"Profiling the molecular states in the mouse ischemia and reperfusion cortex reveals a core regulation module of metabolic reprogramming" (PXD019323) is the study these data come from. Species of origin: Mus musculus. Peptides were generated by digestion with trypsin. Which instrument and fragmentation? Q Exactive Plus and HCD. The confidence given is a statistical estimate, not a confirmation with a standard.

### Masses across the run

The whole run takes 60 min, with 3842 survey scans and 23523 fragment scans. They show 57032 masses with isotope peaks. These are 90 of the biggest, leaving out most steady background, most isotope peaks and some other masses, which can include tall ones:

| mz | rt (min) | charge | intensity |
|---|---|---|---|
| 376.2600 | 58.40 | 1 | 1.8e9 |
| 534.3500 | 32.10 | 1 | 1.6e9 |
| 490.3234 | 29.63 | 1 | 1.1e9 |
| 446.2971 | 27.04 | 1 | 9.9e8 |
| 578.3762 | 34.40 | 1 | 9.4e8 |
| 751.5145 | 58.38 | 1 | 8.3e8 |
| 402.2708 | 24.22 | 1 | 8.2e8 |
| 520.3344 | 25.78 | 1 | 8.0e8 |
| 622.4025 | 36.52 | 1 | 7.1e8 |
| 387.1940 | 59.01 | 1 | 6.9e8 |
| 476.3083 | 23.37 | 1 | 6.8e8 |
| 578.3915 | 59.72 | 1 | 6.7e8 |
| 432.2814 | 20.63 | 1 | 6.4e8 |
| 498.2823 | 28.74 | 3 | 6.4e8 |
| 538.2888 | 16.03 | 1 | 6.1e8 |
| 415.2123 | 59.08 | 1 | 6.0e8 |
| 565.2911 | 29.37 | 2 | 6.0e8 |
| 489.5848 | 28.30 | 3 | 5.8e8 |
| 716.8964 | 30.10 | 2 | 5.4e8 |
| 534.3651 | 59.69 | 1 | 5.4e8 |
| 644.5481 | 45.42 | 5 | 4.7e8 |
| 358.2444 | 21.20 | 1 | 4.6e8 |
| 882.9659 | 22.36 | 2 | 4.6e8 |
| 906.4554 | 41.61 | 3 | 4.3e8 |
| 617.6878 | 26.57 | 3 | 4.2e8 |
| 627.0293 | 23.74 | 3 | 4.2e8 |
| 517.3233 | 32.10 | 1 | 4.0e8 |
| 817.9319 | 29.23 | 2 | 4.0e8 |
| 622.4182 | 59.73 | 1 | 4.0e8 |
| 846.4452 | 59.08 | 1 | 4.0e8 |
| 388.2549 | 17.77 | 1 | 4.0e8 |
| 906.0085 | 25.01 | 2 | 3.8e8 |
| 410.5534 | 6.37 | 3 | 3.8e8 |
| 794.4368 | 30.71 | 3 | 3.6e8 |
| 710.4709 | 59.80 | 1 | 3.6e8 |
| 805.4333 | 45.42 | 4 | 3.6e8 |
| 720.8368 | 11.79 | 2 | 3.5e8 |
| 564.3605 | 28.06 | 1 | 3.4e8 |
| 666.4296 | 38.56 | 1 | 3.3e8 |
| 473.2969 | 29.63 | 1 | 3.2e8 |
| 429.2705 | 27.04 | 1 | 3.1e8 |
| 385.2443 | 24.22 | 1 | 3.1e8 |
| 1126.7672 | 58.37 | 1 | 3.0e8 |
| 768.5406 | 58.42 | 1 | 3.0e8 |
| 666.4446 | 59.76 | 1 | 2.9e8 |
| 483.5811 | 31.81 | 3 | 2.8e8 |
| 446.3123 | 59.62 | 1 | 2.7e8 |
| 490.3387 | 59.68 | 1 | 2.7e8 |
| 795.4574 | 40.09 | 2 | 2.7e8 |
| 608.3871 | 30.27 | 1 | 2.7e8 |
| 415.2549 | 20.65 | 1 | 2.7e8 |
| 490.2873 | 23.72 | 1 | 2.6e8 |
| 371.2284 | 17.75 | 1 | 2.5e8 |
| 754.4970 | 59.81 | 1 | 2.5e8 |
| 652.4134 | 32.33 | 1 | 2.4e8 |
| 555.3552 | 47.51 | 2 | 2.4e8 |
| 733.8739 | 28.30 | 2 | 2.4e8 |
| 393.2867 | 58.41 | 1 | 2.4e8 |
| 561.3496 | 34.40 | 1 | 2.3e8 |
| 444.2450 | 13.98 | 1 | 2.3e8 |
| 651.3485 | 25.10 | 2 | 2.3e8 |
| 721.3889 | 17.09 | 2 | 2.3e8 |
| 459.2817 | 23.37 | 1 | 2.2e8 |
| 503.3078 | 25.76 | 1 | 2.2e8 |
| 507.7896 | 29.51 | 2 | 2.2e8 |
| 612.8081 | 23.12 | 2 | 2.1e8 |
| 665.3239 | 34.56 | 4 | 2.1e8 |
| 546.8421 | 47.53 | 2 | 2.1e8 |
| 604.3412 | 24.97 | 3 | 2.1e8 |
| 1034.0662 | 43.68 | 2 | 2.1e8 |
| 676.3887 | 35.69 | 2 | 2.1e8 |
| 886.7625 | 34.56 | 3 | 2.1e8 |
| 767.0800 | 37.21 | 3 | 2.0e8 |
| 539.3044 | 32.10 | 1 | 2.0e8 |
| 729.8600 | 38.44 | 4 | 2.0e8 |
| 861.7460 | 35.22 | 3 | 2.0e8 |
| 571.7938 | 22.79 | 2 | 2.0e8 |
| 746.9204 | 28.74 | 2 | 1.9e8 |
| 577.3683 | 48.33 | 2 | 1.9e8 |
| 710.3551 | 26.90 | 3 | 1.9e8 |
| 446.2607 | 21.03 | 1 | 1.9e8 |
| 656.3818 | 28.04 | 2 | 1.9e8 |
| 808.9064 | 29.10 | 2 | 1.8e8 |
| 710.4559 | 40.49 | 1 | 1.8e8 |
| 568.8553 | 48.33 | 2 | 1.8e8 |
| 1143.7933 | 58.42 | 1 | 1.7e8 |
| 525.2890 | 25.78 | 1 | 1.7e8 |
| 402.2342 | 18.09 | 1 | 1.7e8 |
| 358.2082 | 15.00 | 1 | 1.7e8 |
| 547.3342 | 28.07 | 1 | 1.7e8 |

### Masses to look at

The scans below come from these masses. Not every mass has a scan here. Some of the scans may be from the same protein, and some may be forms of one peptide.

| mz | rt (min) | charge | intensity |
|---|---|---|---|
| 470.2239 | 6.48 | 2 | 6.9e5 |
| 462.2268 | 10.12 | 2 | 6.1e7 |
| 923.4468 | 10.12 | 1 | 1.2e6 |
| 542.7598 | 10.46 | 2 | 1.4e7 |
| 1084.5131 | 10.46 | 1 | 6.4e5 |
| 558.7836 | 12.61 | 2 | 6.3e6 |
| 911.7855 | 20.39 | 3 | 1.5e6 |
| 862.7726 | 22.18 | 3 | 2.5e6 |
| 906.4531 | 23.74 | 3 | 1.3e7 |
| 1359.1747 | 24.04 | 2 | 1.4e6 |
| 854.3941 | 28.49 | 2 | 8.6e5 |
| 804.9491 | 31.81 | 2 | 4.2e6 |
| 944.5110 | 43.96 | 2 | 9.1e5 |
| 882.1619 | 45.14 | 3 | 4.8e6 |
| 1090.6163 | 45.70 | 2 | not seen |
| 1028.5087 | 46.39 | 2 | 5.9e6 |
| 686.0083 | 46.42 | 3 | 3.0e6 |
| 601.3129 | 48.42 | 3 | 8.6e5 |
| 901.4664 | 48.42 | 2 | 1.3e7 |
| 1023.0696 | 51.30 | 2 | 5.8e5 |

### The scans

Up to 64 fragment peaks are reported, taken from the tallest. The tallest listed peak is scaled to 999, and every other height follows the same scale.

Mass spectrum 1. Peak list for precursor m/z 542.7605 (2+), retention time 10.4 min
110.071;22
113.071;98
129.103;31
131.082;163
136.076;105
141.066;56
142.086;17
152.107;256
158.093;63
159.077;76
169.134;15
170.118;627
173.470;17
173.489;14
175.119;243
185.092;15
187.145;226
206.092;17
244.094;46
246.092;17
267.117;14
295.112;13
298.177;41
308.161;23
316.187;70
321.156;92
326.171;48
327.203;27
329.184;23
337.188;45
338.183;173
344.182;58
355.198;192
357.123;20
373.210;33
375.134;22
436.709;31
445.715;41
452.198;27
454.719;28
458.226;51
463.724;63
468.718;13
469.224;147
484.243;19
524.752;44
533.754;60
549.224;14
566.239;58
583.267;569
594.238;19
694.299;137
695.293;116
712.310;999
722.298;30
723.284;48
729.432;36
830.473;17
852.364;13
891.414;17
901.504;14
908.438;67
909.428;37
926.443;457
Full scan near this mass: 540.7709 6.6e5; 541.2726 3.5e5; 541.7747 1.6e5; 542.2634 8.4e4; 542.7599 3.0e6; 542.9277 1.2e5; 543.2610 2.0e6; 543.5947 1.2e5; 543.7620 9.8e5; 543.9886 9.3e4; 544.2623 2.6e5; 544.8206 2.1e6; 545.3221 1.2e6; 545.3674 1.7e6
Putative peptide: GTK(hib)ENMYR
Probability correct: 90%
Marked peaks: 131.082 [a2]; 136.076 [Y immonium]; 141.066 [b2-H2O]; 158.093 [y1-NH3]; 159.077 [b2]; 175.119 [y1]; 244.094 [int. EN]; 246.092 [int. NM]; 267.117 [int. MY-CO]; 295.112 [int. MY]; 298.177 [int. TK(hib)-H2O]; 316.187 [int. TK(hib)]; 321.156 [y2-NH3]; 326.171 [int. K(hib)E-H2O]; 338.183 [y2]; 344.182 [int. K(hib)E]; 355.198 [b3-H2O]; 357.123 [int. ENM-H2O]; 373.210 [b3]; 375.134 [int. ENM]; 452.198 [y3-NH3]; 454.719 [y6-H2O 2+]; 458.226 [int. K(hib)EN]; 463.724 [y6 2+]; 469.224 [y3]; 484.243 [b4-H2O]; 533.754 [precursor-H2O 2+]; 566.239 [y4-NH3]; 583.267 [y4]; 694.299 [y5-H2O]; 712.310 [y5]; 908.438 [y6-H2O]; 926.443 [y6]

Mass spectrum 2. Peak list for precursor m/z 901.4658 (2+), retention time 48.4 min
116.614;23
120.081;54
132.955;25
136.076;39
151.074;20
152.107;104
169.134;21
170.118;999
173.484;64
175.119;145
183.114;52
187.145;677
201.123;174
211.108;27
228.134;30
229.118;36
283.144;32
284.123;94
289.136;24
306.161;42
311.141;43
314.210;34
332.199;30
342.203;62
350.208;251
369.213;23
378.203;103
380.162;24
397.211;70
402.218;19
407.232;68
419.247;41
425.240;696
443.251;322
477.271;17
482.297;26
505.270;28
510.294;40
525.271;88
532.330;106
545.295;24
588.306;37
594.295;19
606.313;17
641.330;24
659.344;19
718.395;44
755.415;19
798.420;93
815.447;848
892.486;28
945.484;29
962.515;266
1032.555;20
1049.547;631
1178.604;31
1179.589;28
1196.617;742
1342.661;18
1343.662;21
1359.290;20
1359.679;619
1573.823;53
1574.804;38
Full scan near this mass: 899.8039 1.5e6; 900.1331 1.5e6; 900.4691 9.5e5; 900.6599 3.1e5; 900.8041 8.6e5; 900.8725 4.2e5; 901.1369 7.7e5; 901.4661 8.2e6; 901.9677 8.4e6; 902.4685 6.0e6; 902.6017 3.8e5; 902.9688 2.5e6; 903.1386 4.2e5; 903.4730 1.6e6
Putative peptide: EVK(hib)YFSFPGELLMR
Probability correct: 90%
Marked peaks: 120.081 [F immonium]; 136.076 [Y immonium]; 175.119 [y1]; 201.123 [a2]; 211.108 [b2-H2O]; 229.118 [b2]; 283.144 [int. YF-CO]; 284.123 [int. PGE]; 289.136 [y2-NH3]; 306.161 [y2]; 311.141 [int. YF]; 314.210 [int. VK(hib)]; 350.208 [int. K(hib)Y-CO]; 378.203 [int. K(hib)Y]; 397.211 [int. PGEL]; 402.218 [y3-NH3]; 419.247 [y3]; 425.240 [b3-H2O]; 443.251 [b3]; 477.271 [int. VK(hib)Y]; 510.294 [int. PGELL]; 525.271 [int. K(hib)YF]; 532.330 [y4]; 588.306 [b4-H2O]; 606.313 [b4]; 641.330 [int. PGELLM]; 718.395 [y6]; 798.420 [y7-NH3]; 815.447 [y7]; 945.484 [y8-NH3]; 962.515 [y8]; 1049.547 [y9]; 1178.604 [y10-H2O]; 1179.589 [y10-NH3]; 1196.617 [y10]; 1342.661 [y11-NH3]; 1343.662 [y11-NH3 iso1]; 1359.679 [y11]; 1573.823 [y12]

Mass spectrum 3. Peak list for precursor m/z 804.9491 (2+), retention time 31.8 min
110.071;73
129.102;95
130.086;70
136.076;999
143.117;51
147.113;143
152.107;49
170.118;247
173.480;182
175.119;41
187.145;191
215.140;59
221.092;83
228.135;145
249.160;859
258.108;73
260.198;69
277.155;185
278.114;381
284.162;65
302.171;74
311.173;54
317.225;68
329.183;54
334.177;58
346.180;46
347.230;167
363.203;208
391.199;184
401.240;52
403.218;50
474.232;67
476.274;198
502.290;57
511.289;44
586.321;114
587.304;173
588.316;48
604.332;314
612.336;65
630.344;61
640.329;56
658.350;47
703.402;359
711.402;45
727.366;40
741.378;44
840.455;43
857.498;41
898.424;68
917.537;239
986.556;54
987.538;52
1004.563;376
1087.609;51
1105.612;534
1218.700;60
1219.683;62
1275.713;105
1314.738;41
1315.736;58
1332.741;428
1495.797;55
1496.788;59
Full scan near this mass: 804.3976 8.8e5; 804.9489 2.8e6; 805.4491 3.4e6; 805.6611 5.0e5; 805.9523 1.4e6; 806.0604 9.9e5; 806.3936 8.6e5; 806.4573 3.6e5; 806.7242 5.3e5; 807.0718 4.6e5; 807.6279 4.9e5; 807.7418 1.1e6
Putative peptide: IYGGLTSK(hib)VQESLK
Probability correct: 90%
Marked peaks: 129.102 [y1-H2O]; 130.086 [y1-NH3]; 136.076 [Y immonium]; 147.113 [y1]; 187.145 [int. LT-CO]; 215.140 [int. LT]; 221.092 [int. YG]; 228.135 [int. VQ]; 249.160 [a2]; 258.108 [int. QE]; 260.198 [y2]; 277.155 [b2]; 278.114 [int. YGG]; 284.162 [int. SK(hib)-H2O]; 302.171 [int. SK(hib)]; 329.183 [int. GGLT]; 334.177 [b3]; 347.230 [y3]; 363.203 [a4]; 391.199 [b4]; 401.240 [int. SK(hib)V]; 403.218 [int. TSK(hib)]; 476.274 [y4]; 502.290 [int. TSK(hib)V]; 586.321 [y5-H2O]; 587.304 [y5-NH3]; 604.332 [y5]; 703.402 [y6]; 917.537 [y7]; 986.556 [y8-H2O]; 1004.563 [y8]; 1087.609 [y9-H2O]; 1105.612 [y9]; 1218.700 [y10]; 1275.713 [y11]; 1314.738 [y12-H2O]; 1315.736 [y12-H2O iso1]; 1332.741 [y12]; 1495.797 [y13]

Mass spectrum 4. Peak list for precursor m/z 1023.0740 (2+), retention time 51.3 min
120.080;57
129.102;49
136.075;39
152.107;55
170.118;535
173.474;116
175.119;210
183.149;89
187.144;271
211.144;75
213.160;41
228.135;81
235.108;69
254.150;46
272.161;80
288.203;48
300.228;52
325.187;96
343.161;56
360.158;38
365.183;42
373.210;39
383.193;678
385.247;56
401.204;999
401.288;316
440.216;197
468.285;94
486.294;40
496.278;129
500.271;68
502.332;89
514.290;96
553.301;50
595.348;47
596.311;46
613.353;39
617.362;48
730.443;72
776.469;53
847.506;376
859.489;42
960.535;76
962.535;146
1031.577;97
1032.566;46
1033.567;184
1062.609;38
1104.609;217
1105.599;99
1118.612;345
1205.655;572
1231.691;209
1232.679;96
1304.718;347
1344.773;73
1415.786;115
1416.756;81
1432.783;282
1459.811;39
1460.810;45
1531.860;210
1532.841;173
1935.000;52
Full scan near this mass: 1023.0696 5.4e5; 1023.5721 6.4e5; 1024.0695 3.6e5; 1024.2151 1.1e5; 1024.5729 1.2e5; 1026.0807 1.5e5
Putative peptide: EGK(hib)IVQVTAADAFLDLIR
Probability correct: 85%
Marked peaks: 120.080 [F immonium]; 175.119 [y1]; 213.160 [int. IV]; 228.135 [int. VQ]; 272.161 [int. GK(hib)]; 288.203 [y2]; 373.210 [a3]; 383.193 [b3-H2O]; 385.247 [int. GK(hib)I]; 401.204 [b3]; 401.288 [y3]; 486.294 [a4]; 496.278 [b4-H2O]; 514.290 [b4]; 595.348 [b5-H2O]; 613.353 [b5]; 776.469 [y6]; 847.506 [y7]; 962.535 [y8]; 1033.567 [y9]; 1104.609 [y10]; 1205.655 [y11]; 1304.718 [y12]; 1416.756 [b13]; 1432.783 [y13]; 1531.860 [y14]

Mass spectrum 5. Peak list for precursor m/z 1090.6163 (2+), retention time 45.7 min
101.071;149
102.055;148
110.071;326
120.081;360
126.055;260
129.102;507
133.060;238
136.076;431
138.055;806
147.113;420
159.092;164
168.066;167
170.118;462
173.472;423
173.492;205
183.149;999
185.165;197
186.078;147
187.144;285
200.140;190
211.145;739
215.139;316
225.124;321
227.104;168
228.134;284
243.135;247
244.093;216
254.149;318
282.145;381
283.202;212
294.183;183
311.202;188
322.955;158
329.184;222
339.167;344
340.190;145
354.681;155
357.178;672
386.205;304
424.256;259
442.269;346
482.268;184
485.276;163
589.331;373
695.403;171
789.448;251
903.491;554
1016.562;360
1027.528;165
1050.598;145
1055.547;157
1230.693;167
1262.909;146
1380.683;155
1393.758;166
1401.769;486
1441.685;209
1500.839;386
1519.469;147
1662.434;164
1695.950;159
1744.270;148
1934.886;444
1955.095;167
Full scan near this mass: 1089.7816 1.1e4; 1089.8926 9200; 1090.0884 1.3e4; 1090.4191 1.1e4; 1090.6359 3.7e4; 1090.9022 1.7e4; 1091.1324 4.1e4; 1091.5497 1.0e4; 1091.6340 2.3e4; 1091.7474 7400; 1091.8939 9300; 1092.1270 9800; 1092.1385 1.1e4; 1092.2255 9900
Putative peptide: ELGGIPIVGNK(hib)INSLNQSIK
Probability correct: 90%
Marked peaks: 101.071 [Q immonium]; 102.055 [a1]; 129.102 [y1-H2O]; 147.113 [y1]; 215.139 [a2]; 225.124 [b2-H2O]; 228.134 [int. LGG]; 243.135 [b2]; 282.145 [b3-H2O]; 329.184 [a4]; 339.167 [b4-H2O]; 357.178 [b4]; 386.205 [int. GNK(hib)]; 442.269 [int. NK(hib)I]; 485.276 [int. VGNK(hib)]; 589.331 [y5]; 789.448 [y7]; 903.491 [y8]; 1401.769 [y12]; 1500.839 [y13]

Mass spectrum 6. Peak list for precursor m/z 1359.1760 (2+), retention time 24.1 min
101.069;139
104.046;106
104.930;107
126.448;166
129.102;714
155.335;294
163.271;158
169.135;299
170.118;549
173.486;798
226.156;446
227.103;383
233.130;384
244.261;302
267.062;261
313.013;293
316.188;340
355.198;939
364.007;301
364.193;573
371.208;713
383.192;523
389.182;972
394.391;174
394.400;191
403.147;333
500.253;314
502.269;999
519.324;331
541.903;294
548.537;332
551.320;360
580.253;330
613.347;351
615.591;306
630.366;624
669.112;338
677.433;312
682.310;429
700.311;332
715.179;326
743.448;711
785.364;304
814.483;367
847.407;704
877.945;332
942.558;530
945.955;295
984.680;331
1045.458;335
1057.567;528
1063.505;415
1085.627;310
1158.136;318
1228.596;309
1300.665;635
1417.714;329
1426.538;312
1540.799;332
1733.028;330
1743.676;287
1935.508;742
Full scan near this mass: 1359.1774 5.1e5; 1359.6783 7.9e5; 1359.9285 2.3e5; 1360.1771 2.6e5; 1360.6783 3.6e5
Putative peptide: KPYQLIAQDNEPEKPVADSETK(hib)M
Probability correct: 40%
Marked peaks: 226.156 [b2]; 355.198 [int. PEK]; 364.193 [y2]; 371.208 [b3-H2O]; 389.182 [int. PYQ]; 403.147 [int. ADSE]; 500.253 [b4-NH3]; 502.269 [int. PYQL]; 551.320 [int. PEKPV]; 613.347 [b5-NH3]; 630.366 [b5]; 743.448 [b6]; 814.483 [b7]; 942.558 [b8]; 1057.567 [b9]; 1063.505 [y9]; 1300.665 [b11]; 1417.714 [y12]

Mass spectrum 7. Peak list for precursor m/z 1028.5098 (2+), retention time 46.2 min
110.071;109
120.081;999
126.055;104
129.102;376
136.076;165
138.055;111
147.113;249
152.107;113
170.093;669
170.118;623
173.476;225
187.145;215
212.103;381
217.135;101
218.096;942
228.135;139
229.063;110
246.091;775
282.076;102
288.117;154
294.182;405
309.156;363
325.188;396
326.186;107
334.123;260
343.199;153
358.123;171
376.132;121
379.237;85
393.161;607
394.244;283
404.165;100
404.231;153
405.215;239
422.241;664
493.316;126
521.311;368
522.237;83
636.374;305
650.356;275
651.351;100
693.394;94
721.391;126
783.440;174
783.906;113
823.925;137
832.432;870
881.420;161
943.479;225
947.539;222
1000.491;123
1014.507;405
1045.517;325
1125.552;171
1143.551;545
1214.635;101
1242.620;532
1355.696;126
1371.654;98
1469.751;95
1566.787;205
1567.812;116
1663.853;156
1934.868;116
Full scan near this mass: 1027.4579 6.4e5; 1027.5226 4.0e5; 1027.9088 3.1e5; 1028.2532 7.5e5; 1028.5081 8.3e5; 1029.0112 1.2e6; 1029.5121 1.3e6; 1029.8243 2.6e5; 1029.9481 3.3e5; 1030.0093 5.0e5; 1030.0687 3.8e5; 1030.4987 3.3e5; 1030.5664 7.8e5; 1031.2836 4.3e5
Putative peptide: NMFPPNLVEAC(cam)FK(hib)QFK
Probability correct: 90%
Marked peaks: 120.081 [F immonium]; 129.102 [y1-H2O]; 147.113 [y1]; 212.103 [int. PN]; 218.096 [a2]; 228.135 [int. NL]; 229.063 [b2-NH3]; 246.091 [b2]; 294.182 [y2]; 309.156 [int. PPN]; 325.188 [int. PNL]; 343.199 [int. K(hib)Q]; 376.132 [b3-NH3]; 393.161 [b3]; 404.231 [y3-H2O]; 405.215 [y3-NH3]; 422.241 [y3]; 521.311 [int. PPNLV]; 522.237 [int. C(cam)FK(hib)]; 636.374 [y4]; 650.356 [int. PPNLVE]; 783.440 [y5]; 783.906 [y12 2+]; 823.925 [y13-NH3 2+]; 832.432 [y13 2+]; 943.479 [y6]; 1014.507 [y7]; 1125.552 [y8-H2O]; 1143.551 [y8]; 1242.620 [y9]; 1355.696 [y10]; 1469.751 [y11]; 1566.787 [y12]; 1663.853 [y13]

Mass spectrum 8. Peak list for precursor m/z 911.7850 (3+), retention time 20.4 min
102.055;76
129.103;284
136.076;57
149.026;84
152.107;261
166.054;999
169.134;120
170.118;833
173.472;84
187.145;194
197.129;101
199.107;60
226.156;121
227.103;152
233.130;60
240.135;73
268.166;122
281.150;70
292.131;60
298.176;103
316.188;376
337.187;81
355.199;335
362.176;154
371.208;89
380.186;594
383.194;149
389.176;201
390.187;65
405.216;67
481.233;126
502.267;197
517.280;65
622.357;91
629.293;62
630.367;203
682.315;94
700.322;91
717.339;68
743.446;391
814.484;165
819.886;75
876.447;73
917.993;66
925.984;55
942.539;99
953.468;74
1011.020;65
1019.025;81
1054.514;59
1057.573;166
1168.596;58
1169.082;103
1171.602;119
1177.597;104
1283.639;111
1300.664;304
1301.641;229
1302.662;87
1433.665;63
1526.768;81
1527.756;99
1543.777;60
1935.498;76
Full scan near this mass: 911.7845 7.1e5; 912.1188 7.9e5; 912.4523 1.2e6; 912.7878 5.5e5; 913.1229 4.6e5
Putative peptide: KPYQLIAQDNEPEKPVADSETK(hib)M(ox)
Probability correct: 90%
Marked peaks: 102.055 [E immonium]; 136.076 [Y immonium]; 166.054 [y1]; 169.134 [int. PV-CO]; 197.129 [int. PV]; 199.107 [int. EP-CO]; 226.156 [b2]; 227.103 [int. EP]; 268.166 [int. PVA]; 292.131 [int. YQ]; 316.188 [y2-CH4SO]; 337.187 [int. PEK-H2O]; 355.199 [int. PEK]; 362.176 [y2-H2O]; 371.208 [b3-H2O]; 380.186 [y2]; 383.194 [int. PVAD]; 405.216 [int. YQL]; 481.233 [y3]; 502.267 [int. PYQL]; 517.280 [b4]; 622.357 [int. PEKPVA]; 630.367 [b5]; 717.339 [y12 2+]; 743.446 [b6]; 814.484 [b7]; 876.447 [b15 2+]; 925.984 [b16 2+]; 942.539 [b8]; 1019.025 [b18 2+]; 1057.573 [b9]; 1168.596 [b21-H2O 2+]; 1169.082 [b21-NH3 2+]; 1171.602 [b10]; 1177.597 [b21 2+]; 1283.639 [b11-NH3]; 1300.664 [b11]; 1433.665 [y12]; 1526.768 [b13]

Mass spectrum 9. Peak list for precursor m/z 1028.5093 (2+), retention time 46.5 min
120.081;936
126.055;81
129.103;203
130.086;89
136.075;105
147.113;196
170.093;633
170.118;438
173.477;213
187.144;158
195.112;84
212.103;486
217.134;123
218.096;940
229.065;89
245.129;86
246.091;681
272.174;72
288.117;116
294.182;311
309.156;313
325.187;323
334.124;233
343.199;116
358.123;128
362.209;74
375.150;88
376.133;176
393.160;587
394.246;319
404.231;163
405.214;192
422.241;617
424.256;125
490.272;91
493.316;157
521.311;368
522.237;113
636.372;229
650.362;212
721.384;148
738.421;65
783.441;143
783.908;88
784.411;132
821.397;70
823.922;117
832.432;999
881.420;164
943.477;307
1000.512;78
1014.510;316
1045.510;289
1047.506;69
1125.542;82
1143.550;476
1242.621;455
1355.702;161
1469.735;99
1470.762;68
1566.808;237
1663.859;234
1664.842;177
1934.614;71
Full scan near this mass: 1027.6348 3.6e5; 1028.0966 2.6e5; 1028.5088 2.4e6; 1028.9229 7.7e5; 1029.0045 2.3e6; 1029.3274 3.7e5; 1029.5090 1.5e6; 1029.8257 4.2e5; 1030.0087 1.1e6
Same precursor as scan 7 and at about the same time. The peaks in common include scan 7's y8, y9, y10, y11, y12, y12 2+, y13 and y13 2+.
Putative peptide: NMFPPNLVEAC(cam)FK(hib)QFK
Probability correct: 90%
Marked peaks: 120.081 [F immonium]; 129.103 [y1-H2O]; 130.086 [y1-NH3]; 147.113 [y1]; 195.112 [int. PP]; 212.103 [int. PN]; 217.134 [int. FP-CO]; 218.096 [a2]; 229.065 [b2-NH3]; 245.129 [int. FP]; 246.091 [b2]; 294.182 [y2]; 309.156 [int. PPN]; 325.187 [int. PNL]; 343.199 [int. K(hib)Q]; 362.209 [int. FK(hib)]; 375.150 [b3-H2O]; 376.133 [b3-NH3]; 393.160 [b3]; 404.231 [y3-H2O]; 405.214 [y3-NH3]; 422.241 [y3]; 424.256 [int. PNLV]; 521.311 [int. PPNLV]; 522.237 [int. C(cam)FK(hib)]; 636.372 [y4]; 783.441 [y5]; 783.908 [y12 2+]; 784.411 [y12 2+ iso1]; 823.922 [y13-NH3 2+]; 832.432 [y13 2+]; 943.477 [y6]; 1014.510 [y7]; 1125.542 [y8-H2O]; 1143.550 [y8]; 1242.621 [y9]; 1355.702 [y10]; 1469.735 [y11]; 1566.808 [y12]; 1663.859 [y13]

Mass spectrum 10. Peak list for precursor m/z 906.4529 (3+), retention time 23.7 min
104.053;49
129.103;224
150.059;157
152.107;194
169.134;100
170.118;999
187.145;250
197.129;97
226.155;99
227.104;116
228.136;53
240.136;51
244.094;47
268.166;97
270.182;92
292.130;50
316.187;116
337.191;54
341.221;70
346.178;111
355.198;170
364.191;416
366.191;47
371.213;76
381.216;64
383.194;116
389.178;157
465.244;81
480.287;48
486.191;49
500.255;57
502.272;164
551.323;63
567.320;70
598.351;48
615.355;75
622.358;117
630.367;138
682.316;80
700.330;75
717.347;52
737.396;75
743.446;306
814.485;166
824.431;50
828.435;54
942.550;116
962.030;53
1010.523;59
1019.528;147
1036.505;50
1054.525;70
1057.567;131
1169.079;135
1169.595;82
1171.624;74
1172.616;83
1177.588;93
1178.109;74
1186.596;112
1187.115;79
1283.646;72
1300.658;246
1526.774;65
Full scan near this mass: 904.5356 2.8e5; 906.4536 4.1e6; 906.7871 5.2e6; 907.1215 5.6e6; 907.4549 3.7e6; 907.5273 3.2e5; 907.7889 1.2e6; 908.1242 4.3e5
Against scan 8, the neutral mass is about 16.00 Da lighter. The peaks in common include scan 8's b6, b7, b8, b9, b10, b11, b13 and b21 2+. Shifted by that mass: scan 8's y1 to 150.059, y2 to 364.191, y3 to 465.244.
Putative peptide: KPYQLIAQDNEPEKPVADSETK(hib)M
Probability correct: 90%
Marked peaks: 104.053 [M immonium]; 150.059 [y1]; 226.155 [b2]; 268.166 [int. PVA]; 337.191 [int. PEK-H2O]; 346.178 [y2-H2O]; 355.198 [int. PEK]; 364.191 [y2]; 371.213 [b3-H2O]; 383.194 [int. PVAD]; 465.244 [y3]; 500.255 [b4-NH3]; 502.272 [int. PYQL]; 551.323 [int. PEKPV]; 615.355 [int. PYQLI]; 622.358 [int. PEKPVA]; 630.367 [b5]; 743.446 [b6]; 814.485 [b7]; 942.550 [b8]; 1010.523 [b18-NH3 2+]; 1057.567 [b9]; 1169.079 [b21-NH3 2+]; 1171.624 [b10]; 1177.588 [b21 2+]; 1283.646 [b11-NH3]; 1300.658 [b11]; 1526.774 [b13]

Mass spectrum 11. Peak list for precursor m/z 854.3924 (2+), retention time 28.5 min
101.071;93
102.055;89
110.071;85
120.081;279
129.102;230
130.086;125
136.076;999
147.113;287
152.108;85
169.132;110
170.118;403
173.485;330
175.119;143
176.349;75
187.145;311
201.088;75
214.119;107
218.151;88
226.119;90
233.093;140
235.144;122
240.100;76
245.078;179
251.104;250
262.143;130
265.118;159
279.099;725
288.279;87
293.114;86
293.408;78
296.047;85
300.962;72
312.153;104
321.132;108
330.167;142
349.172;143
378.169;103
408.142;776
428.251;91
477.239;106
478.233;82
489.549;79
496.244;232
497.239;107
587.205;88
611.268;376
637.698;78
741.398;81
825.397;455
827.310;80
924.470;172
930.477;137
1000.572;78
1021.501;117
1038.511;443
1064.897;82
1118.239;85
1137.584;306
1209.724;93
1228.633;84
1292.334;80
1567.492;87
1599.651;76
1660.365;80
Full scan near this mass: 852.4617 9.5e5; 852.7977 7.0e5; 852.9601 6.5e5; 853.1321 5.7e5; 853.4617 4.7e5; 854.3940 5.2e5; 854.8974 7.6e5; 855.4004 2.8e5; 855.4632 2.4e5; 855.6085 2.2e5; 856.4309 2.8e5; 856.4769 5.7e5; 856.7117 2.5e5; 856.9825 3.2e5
Putative peptide: YDEYVNVK(hib)DFSDK
Probability correct: 90%
Marked peaks: 102.055 [E immonium]; 120.081 [F immonium]; 129.102 [y1-H2O]; 130.086 [y1-NH3]; 136.076 [Y immonium]; 147.113 [y1]; 214.119 [int. VN]; 245.078 [int. DE]; 251.104 [a2]; 262.143 [y2]; 265.118 [int. EY-CO]; 279.099 [b2]; 293.114 [int. EY]; 330.167 [int. K(hib)D]; 349.172 [y3]; 408.142 [b3]; 428.251 [int. NVK(hib)]; 477.239 [int. K(hib)DF]; 478.233 [y4-H2O]; 496.244 [y4]; 611.268 [y5]; 825.397 [y6]; 924.470 [y7]; 1021.501 [y8-NH3]; 1038.511 [y8]; 1137.584 [y9]

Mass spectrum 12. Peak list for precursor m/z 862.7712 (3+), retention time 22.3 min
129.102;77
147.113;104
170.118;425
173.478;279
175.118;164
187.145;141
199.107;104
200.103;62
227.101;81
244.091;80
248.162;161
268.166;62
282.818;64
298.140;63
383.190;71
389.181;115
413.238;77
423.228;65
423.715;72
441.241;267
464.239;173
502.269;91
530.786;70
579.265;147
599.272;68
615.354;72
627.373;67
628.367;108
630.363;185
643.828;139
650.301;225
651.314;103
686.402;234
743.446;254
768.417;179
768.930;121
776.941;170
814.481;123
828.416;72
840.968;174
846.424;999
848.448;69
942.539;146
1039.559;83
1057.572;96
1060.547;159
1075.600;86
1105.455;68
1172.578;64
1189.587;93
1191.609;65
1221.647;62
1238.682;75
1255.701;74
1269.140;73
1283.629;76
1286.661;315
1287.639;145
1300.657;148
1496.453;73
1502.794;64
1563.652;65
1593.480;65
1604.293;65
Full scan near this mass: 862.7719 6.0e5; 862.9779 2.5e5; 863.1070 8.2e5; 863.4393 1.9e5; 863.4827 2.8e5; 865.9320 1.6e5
Relative to scan 10, this peptide measures about 131.05 Da lighter. Recurring here: that scan's b5, b6, b7, b8, b9 and b11.
Putative peptide: KPYQLIAQDNEPEK(hib)PVADSETK
Probability correct: 90%
Marked peaks: 129.102 [y1-H2O]; 147.113 [y1]; 199.107 [int. EP-CO]; 200.103 [int. AQ]; 227.101 [int. EP]; 244.091 [int. QD]; 248.162 [y2]; 268.166 [int. PVA]; 389.181 [int. PYQ]; 423.715 [y8 2+]; 464.239 [y4]; 502.269 [int. PYQL]; 530.786 [y9 2+]; 579.265 [y5]; 599.272 [int. PVADSE]; 615.354 [int. PYQLI]; 630.363 [b5]; 643.828 [y11 2+]; 650.301 [y6]; 743.446 [b6]; 814.481 [b7]; 828.416 [y8-H2O]; 846.424 [y8]; 942.539 [b8]; 1039.559 [b9-H2O]; 1057.572 [b9]; 1060.547 [y9]; 1172.578 [y10-NH3]; 1189.587 [y10]; 1283.629 [b11-NH3]; 1286.661 [y11]; 1300.657 [b11]

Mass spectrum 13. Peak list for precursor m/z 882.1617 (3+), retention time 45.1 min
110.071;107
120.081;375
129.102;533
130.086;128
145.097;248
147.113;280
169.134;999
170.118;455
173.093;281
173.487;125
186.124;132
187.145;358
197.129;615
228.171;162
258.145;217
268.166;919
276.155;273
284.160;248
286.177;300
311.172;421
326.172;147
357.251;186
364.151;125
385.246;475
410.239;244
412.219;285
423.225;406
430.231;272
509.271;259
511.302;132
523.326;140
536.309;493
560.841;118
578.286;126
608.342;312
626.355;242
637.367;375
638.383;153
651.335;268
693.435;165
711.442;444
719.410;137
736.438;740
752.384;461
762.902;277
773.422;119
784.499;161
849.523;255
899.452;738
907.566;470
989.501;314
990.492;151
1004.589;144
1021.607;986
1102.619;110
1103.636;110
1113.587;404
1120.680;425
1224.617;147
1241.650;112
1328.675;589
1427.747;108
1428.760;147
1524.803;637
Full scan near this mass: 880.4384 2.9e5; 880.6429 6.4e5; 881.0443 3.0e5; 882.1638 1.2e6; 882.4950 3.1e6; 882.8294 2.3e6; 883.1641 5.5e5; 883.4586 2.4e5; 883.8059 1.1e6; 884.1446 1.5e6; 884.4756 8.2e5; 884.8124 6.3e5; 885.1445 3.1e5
Putative peptide: ATLVKPTPVNVPVSQK(hib)FTDLFEK
Probability correct: 90%
Marked peaks: 120.081 [F immonium]; 129.102 [y1-H2O]; 130.086 [y1-NH3]; 145.097 [a2]; 147.113 [y1]; 169.134 [int. PV-CO]; 173.093 [b2]; 197.129 [int. PV]; 228.171 [int. VK]; 258.145 [y2-H2O]; 268.166 [b3-H2O]; 276.155 [y2]; 284.160 [int. PVS]; 286.177 [b3]; 311.172 [int. PVN]; 326.172 [y5 2+]; 357.251 [a4]; 364.151 [int. FTD]; 385.246 [b4]; 410.239 [int. PVNV]; 412.219 [int. TPVN]; 423.225 [y3]; 430.231 [int. SQK(hib)]; 509.271 [int. PTPVN]; 511.302 [b10 2+]; 536.309 [y4]; 560.841 [b11 2+]; 578.286 [int. K(hib)FTD]; 608.342 [int. PTPVNV]; 626.355 [int. PVSQK(hib)]; 651.335 [y5]; 693.435 [b7-H2O]; 711.442 [b7]; 752.384 [y6]; 762.902 [y12 2+]; 773.422 [int. PVSQK(hib)F]; 899.452 [y7]; 907.566 [b9]; 1004.589 [b10-NH3]; 1021.607 [b10]; 1102.619 [b20-H2O 2+]; 1113.587 [y8]; 1120.680 [b11]; 1224.617 [y9-NH3]; 1241.650 [y9]; 1328.675 [y10]; 1427.747 [y11]; 1428.760 [y11 iso1]; 1524.803 [y12]

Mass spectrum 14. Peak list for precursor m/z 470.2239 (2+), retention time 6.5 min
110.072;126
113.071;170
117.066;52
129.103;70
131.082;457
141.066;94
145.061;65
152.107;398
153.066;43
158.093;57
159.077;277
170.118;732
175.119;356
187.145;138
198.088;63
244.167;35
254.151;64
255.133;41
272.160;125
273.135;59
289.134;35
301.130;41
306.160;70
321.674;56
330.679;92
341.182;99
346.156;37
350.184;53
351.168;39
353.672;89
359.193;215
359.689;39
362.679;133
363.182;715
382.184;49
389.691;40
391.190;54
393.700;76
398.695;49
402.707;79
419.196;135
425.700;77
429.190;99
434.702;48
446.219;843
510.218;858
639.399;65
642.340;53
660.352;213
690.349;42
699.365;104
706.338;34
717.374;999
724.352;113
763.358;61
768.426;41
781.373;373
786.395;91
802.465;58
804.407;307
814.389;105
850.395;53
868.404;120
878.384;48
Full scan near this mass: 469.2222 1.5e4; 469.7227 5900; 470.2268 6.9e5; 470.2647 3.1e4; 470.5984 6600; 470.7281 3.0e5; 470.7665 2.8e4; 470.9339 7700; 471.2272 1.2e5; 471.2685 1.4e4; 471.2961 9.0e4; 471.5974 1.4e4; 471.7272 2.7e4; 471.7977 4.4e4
Putative peptide: ASGK(hib)M(ox)GMR
Probability correct: 90%
Marked peaks: 131.082 [a2]; 141.066 [b2-H2O]; 158.093 [y1-NH3]; 159.077 [b2]; 175.119 [y1]; 198.088 [b3-H2O]; 289.134 [b5 2+]; 306.160 [y2]; 330.679 [y5-CH4SO 2+]; 346.156 [y3-NH3]; 359.193 [y6-CH4SO 2+]; 362.679 [y5 2+]; 363.182 [y3]; 391.190 [y6 2+]; 402.707 [y7-CH4SO 2+]; 419.196 [int. GK(hib)M(ox)]; 425.700 [y7-H2O 2+]; 434.702 [y7 2+]; 446.219 [y4-CH4SO]; 510.218 [y4]; 660.352 [y5-CH4SO]; 717.374 [y6-CH4SO]; 724.352 [y5]; 781.373 [y6]; 804.407 [y7-CH4SO]; 850.395 [y7-H2O]; 868.404 [y7]

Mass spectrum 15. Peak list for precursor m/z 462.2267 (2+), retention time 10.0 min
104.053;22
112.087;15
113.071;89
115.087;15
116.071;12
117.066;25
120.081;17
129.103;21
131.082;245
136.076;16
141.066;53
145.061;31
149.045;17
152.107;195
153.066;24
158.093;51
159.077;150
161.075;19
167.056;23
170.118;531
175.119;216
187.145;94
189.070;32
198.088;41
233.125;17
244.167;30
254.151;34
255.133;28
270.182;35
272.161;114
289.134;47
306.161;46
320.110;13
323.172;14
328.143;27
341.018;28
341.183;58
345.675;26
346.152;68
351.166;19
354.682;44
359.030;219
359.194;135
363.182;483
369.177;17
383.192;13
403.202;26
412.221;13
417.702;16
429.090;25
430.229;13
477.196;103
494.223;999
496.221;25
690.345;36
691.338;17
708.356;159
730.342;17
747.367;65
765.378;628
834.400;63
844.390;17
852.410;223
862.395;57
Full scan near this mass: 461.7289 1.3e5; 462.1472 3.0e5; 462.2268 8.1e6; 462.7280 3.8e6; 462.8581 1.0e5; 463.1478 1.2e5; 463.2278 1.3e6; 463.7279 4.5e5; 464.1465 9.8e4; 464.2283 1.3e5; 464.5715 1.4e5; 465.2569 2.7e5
Compared with scan 14, this peptide measures about 15.99 Da lighter. Recurring here: that scan's b2, y1, y2 and y3. Shifted by that mass, divided by the ion's charge: that scan's y4 to 494.223, y5 to 708.356, y5 2+ to 354.682, y6 to 765.378, y6 2+ to 383.192.
Putative peptide: ASGK(hib)MGMR
Probability correct: 90%
Marked peaks: 104.053 [M immonium]; 112.087 [R-NH3 immonium]; 117.066 [int. SG-CO]; 131.082 [a2]; 141.066 [b2-H2O]; 145.061 [int. SG]; 158.093 [y1-NH3]; 159.077 [b2]; 161.075 [int. MG-CO]; 175.119 [y1]; 189.070 [int. MG]; 198.088 [b3-H2O]; 244.167 [int. GK(hib)-CO]; 272.161 [int. GK(hib)]; 289.134 [y2-NH3]; 306.161 [y2]; 320.110 [int. MGM]; 341.183 [int. SGK(hib)-H2O]; 346.152 [y3-NH3]; 354.682 [y5 2+]; 359.194 [int. SGK(hib)]; 363.182 [y3]; 383.192 [y6 2+]; 403.202 [int. GK(hib)M]; 412.221 [b4-H2O]; 417.702 [y7-H2O 2+]; 430.229 [b4]; 477.196 [y4-NH3]; 494.223 [y4]; 708.356 [y5]; 765.378 [y6]; 834.400 [y7-H2O]; 852.410 [y7]

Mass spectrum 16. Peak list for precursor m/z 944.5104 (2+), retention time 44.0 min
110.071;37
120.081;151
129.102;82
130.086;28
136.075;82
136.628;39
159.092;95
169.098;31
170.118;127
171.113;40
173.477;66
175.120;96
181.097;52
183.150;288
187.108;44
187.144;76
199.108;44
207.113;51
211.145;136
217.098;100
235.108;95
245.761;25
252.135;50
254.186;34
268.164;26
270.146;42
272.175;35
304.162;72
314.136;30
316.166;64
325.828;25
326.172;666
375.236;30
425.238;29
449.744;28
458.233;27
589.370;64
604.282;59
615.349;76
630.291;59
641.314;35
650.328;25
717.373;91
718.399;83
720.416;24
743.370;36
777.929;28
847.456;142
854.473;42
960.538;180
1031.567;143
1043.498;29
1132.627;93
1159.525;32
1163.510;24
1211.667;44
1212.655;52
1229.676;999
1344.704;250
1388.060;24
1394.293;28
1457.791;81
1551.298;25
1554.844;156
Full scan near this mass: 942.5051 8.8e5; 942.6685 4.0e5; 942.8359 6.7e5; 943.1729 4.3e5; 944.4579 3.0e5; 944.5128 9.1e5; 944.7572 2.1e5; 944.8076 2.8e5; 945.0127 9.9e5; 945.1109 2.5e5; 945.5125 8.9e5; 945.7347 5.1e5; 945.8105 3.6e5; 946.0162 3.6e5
Putative peptide: FSVPLDPTALEEK(hib)SLR
Probability correct: 90%
Marked peaks: 120.081 [F immonium]; 169.098 [int. SV-H2O]; 171.113 [int. PT-CO]; 175.120 [y1]; 181.097 [int. PT-H2O]; 183.150 [int. PL-CO]; 187.108 [int. SV]; 199.108 [int. PT]; 207.113 [a2]; 211.145 [int. PL]; 217.098 [b2-H2O]; 235.108 [b2]; 252.135 [int. PTA-H2O]; 270.146 [int. PTA]; 314.136 [int. DPT]; 316.166 [b3-H2O]; 326.172 [int. PLD]; 375.236 [y3]; 589.370 [y4]; 615.349 [y10 2+]; 641.314 [int. PTALEE]; 777.929 [y13 2+]; 847.456 [y6]; 960.538 [y7]; 1031.567 [y8]; 1132.627 [y9]; 1211.667 [y10-H2O]; 1212.655 [y10-NH3]; 1229.676 [y10]; 1344.704 [y11]; 1457.791 [y12]; 1554.844 [y13]

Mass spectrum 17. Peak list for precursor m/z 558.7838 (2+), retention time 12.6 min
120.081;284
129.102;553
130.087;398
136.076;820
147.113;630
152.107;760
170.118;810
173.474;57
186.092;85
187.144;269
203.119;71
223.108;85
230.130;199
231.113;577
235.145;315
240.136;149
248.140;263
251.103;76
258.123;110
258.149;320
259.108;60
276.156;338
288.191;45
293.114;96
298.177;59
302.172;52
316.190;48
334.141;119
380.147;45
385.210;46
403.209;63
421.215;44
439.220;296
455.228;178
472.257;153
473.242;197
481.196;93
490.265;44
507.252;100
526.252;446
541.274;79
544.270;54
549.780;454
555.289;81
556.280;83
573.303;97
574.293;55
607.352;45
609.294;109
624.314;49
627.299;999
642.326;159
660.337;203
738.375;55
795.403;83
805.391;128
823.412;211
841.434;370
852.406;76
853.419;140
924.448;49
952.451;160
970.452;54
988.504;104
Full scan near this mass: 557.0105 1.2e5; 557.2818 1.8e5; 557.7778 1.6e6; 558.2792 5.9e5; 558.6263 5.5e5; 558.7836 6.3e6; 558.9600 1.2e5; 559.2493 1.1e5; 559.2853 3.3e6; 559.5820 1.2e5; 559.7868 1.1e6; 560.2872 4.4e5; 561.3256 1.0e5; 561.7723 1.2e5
Putative peptide: QFK(hib)TSYEK
Probability correct: 90%
Marked peaks: 120.081 [F immonium]; 129.102 [y1-H2O]; 130.087 [y1-NH3]; 136.076 [Y immonium]; 147.113 [y1]; 223.108 [int. SY-CO]; 248.140 [a2]; 251.103 [int. SY]; 258.123 [b2-H2O]; 258.149 [y2-H2O]; 259.108 [b2-NH3]; 276.156 [y2]; 288.191 [int. K(hib)T-CO]; 293.114 [int. YE]; 298.177 [int. K(hib)T-H2O]; 316.190 [int. K(hib)T]; 380.147 [int. SYE]; 439.220 [y3]; 472.257 [b3-H2O]; 473.242 [b3-NH3]; 481.196 [int. TSYE]; 490.265 [b3]; 526.252 [y4]; 549.780 [precursor-H2O 2+]; 573.303 [b4-H2O]; 574.293 [b4-NH3]; 609.294 [y5-H2O]; 627.299 [y5]; 660.337 [b5-H2O]; 841.434 [y6]; 952.451 [b7-H2O]; 970.452 [b7]; 988.504 [y7]

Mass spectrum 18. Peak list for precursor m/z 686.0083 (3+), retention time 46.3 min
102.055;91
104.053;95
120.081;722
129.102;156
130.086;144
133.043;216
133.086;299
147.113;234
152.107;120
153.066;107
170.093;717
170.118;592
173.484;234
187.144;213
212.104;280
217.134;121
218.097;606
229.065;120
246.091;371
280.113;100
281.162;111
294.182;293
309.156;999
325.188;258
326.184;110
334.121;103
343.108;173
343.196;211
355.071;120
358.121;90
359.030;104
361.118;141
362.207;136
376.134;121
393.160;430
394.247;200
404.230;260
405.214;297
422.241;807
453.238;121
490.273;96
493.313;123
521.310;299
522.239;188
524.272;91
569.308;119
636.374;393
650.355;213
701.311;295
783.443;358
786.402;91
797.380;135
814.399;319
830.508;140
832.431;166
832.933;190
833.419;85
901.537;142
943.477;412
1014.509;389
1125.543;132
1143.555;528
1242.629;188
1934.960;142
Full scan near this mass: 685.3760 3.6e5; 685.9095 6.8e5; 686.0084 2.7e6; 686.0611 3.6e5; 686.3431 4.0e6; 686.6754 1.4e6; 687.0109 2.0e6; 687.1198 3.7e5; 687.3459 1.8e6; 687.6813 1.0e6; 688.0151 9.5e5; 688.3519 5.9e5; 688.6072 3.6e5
Same neutral mass as scan 9, in a different charge state and at about the same time. The peaks in common include scan 9's y3, y4, y5, y6, y7, y8, y9 and y13 2+.
Putative peptide: NMFPPNLVEAC(cam)FK(hib)QFK
Probability correct: 90%
Marked peaks: 102.055 [E immonium]; 104.053 [M immonium]; 120.081 [F immonium]; 129.102 [y1-H2O]; 130.086 [y1-NH3]; 133.043 [C(cam) immonium]; 147.113 [y1]; 212.104 [int. PN]; 218.097 [a2]; 229.065 [b2-NH3]; 246.091 [b2]; 294.182 [y2]; 309.156 [int. PPN]; 325.188 [int. PNL]; 343.108 [int. EAC(cam)-H2O]; 343.196 [int. K(hib)Q]; 361.118 [int. EAC(cam)]; 362.207 [int. FK(hib)]; 376.134 [b3-NH3]; 393.160 [b3]; 404.230 [y3-H2O]; 405.214 [y3-NH3]; 422.241 [y3]; 521.310 [int. PPNLV]; 522.239 [int. C(cam)FK(hib)]; 636.374 [y4]; 650.355 [int. PPNLVE]; 701.311 [b6]; 783.443 [y5]; 786.402 [a7]; 814.399 [b7]; 832.431 [y13 2+]; 832.933 [y13 2+ iso1]; 943.477 [y6]; 1014.509 [y7]; 1125.543 [y8-H2O]; 1143.555 [y8]; 1242.629 [y9]

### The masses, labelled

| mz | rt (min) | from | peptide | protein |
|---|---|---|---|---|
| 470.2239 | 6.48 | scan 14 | ASGK(hib)M(ox)GMR | Slc1a3 |
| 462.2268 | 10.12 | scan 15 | ASGK(hib)MGMR | Slc1a3 |
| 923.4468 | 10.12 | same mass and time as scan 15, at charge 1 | ASGK(hib)MGMR | Slc1a3 |
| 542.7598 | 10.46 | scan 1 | GTK(hib)ENMYR | Slc1a3 |
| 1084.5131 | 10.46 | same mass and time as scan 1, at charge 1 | GTK(hib)ENMYR | Slc1a3 |
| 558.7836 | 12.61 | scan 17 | QFK(hib)TSYEK | Slc1a3 |
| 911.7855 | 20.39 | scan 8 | KPYQLIAQDNEPEKPVADSETK(hib)M(ox) | Slc1a3 |
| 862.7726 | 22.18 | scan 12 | KPYQLIAQDNEPEK(hib)PVADSETK | Slc1a3 |
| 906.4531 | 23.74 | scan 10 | KPYQLIAQDNEPEKPVADSETK(hib)M | Slc1a3 |
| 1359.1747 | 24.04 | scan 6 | KPYQLIAQDNEPEKPVADSETK(hib)M (only a guess) | Slc1a3, if the peptide is right |
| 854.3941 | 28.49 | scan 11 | YDEYVNVK(hib)DFSDK | Pdcd6ip |
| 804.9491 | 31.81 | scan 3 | IYGGLTSK(hib)VQESLK | Pdcd6ip |
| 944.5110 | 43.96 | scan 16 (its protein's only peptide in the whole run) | FSVPLDPTALEEK(hib)SLR | Syt12 (rests on one peptide) |
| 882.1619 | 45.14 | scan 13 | ATLVKPTPVNVPVSQK(hib)FTDLFEK | Pdcd6ip |
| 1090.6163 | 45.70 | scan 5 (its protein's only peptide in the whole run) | ELGGIPIVGNK(hib)INSLNQSIK | Armc10 (rests on one peptide) |
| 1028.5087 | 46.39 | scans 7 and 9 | NMFPPNLVEAC(cam)FK(hib)QFK | Slc1a3 (or a close relative) |
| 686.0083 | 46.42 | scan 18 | NMFPPNLVEAC(cam)FK(hib)QFK | Slc1a3 (or a close relative) |
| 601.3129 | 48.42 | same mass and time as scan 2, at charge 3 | EVK(hib)YFSFPGELLMR | Slc1a3 |
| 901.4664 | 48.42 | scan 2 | EVK(hib)YFSFPGELLMR | Slc1a3 |
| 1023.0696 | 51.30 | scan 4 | EGK(hib)IVQVTAADAFLDLIR | Slc1a3 |

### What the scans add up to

- Scans 1, 2, 4, 7, 8, 9, 10, 12, 14, 15, 17 and 18: 8 peptides of Excitatory amino acid transporter 1 (Slc1a3, P56564). These scans cover residues 77-90, 115-122, 150-196 and 521-543 of its 543 residues. 1 of the peptides could also come from a close relative. Scan 6 may belong here too.
- Scans 3, 11 and 13: 3 peptides of Programmed cell death 6-interacting protein (Pdcd6ip, Q9WU78). These scans cover residues 291-303, 335-357 and 607-620 of its 869 residues.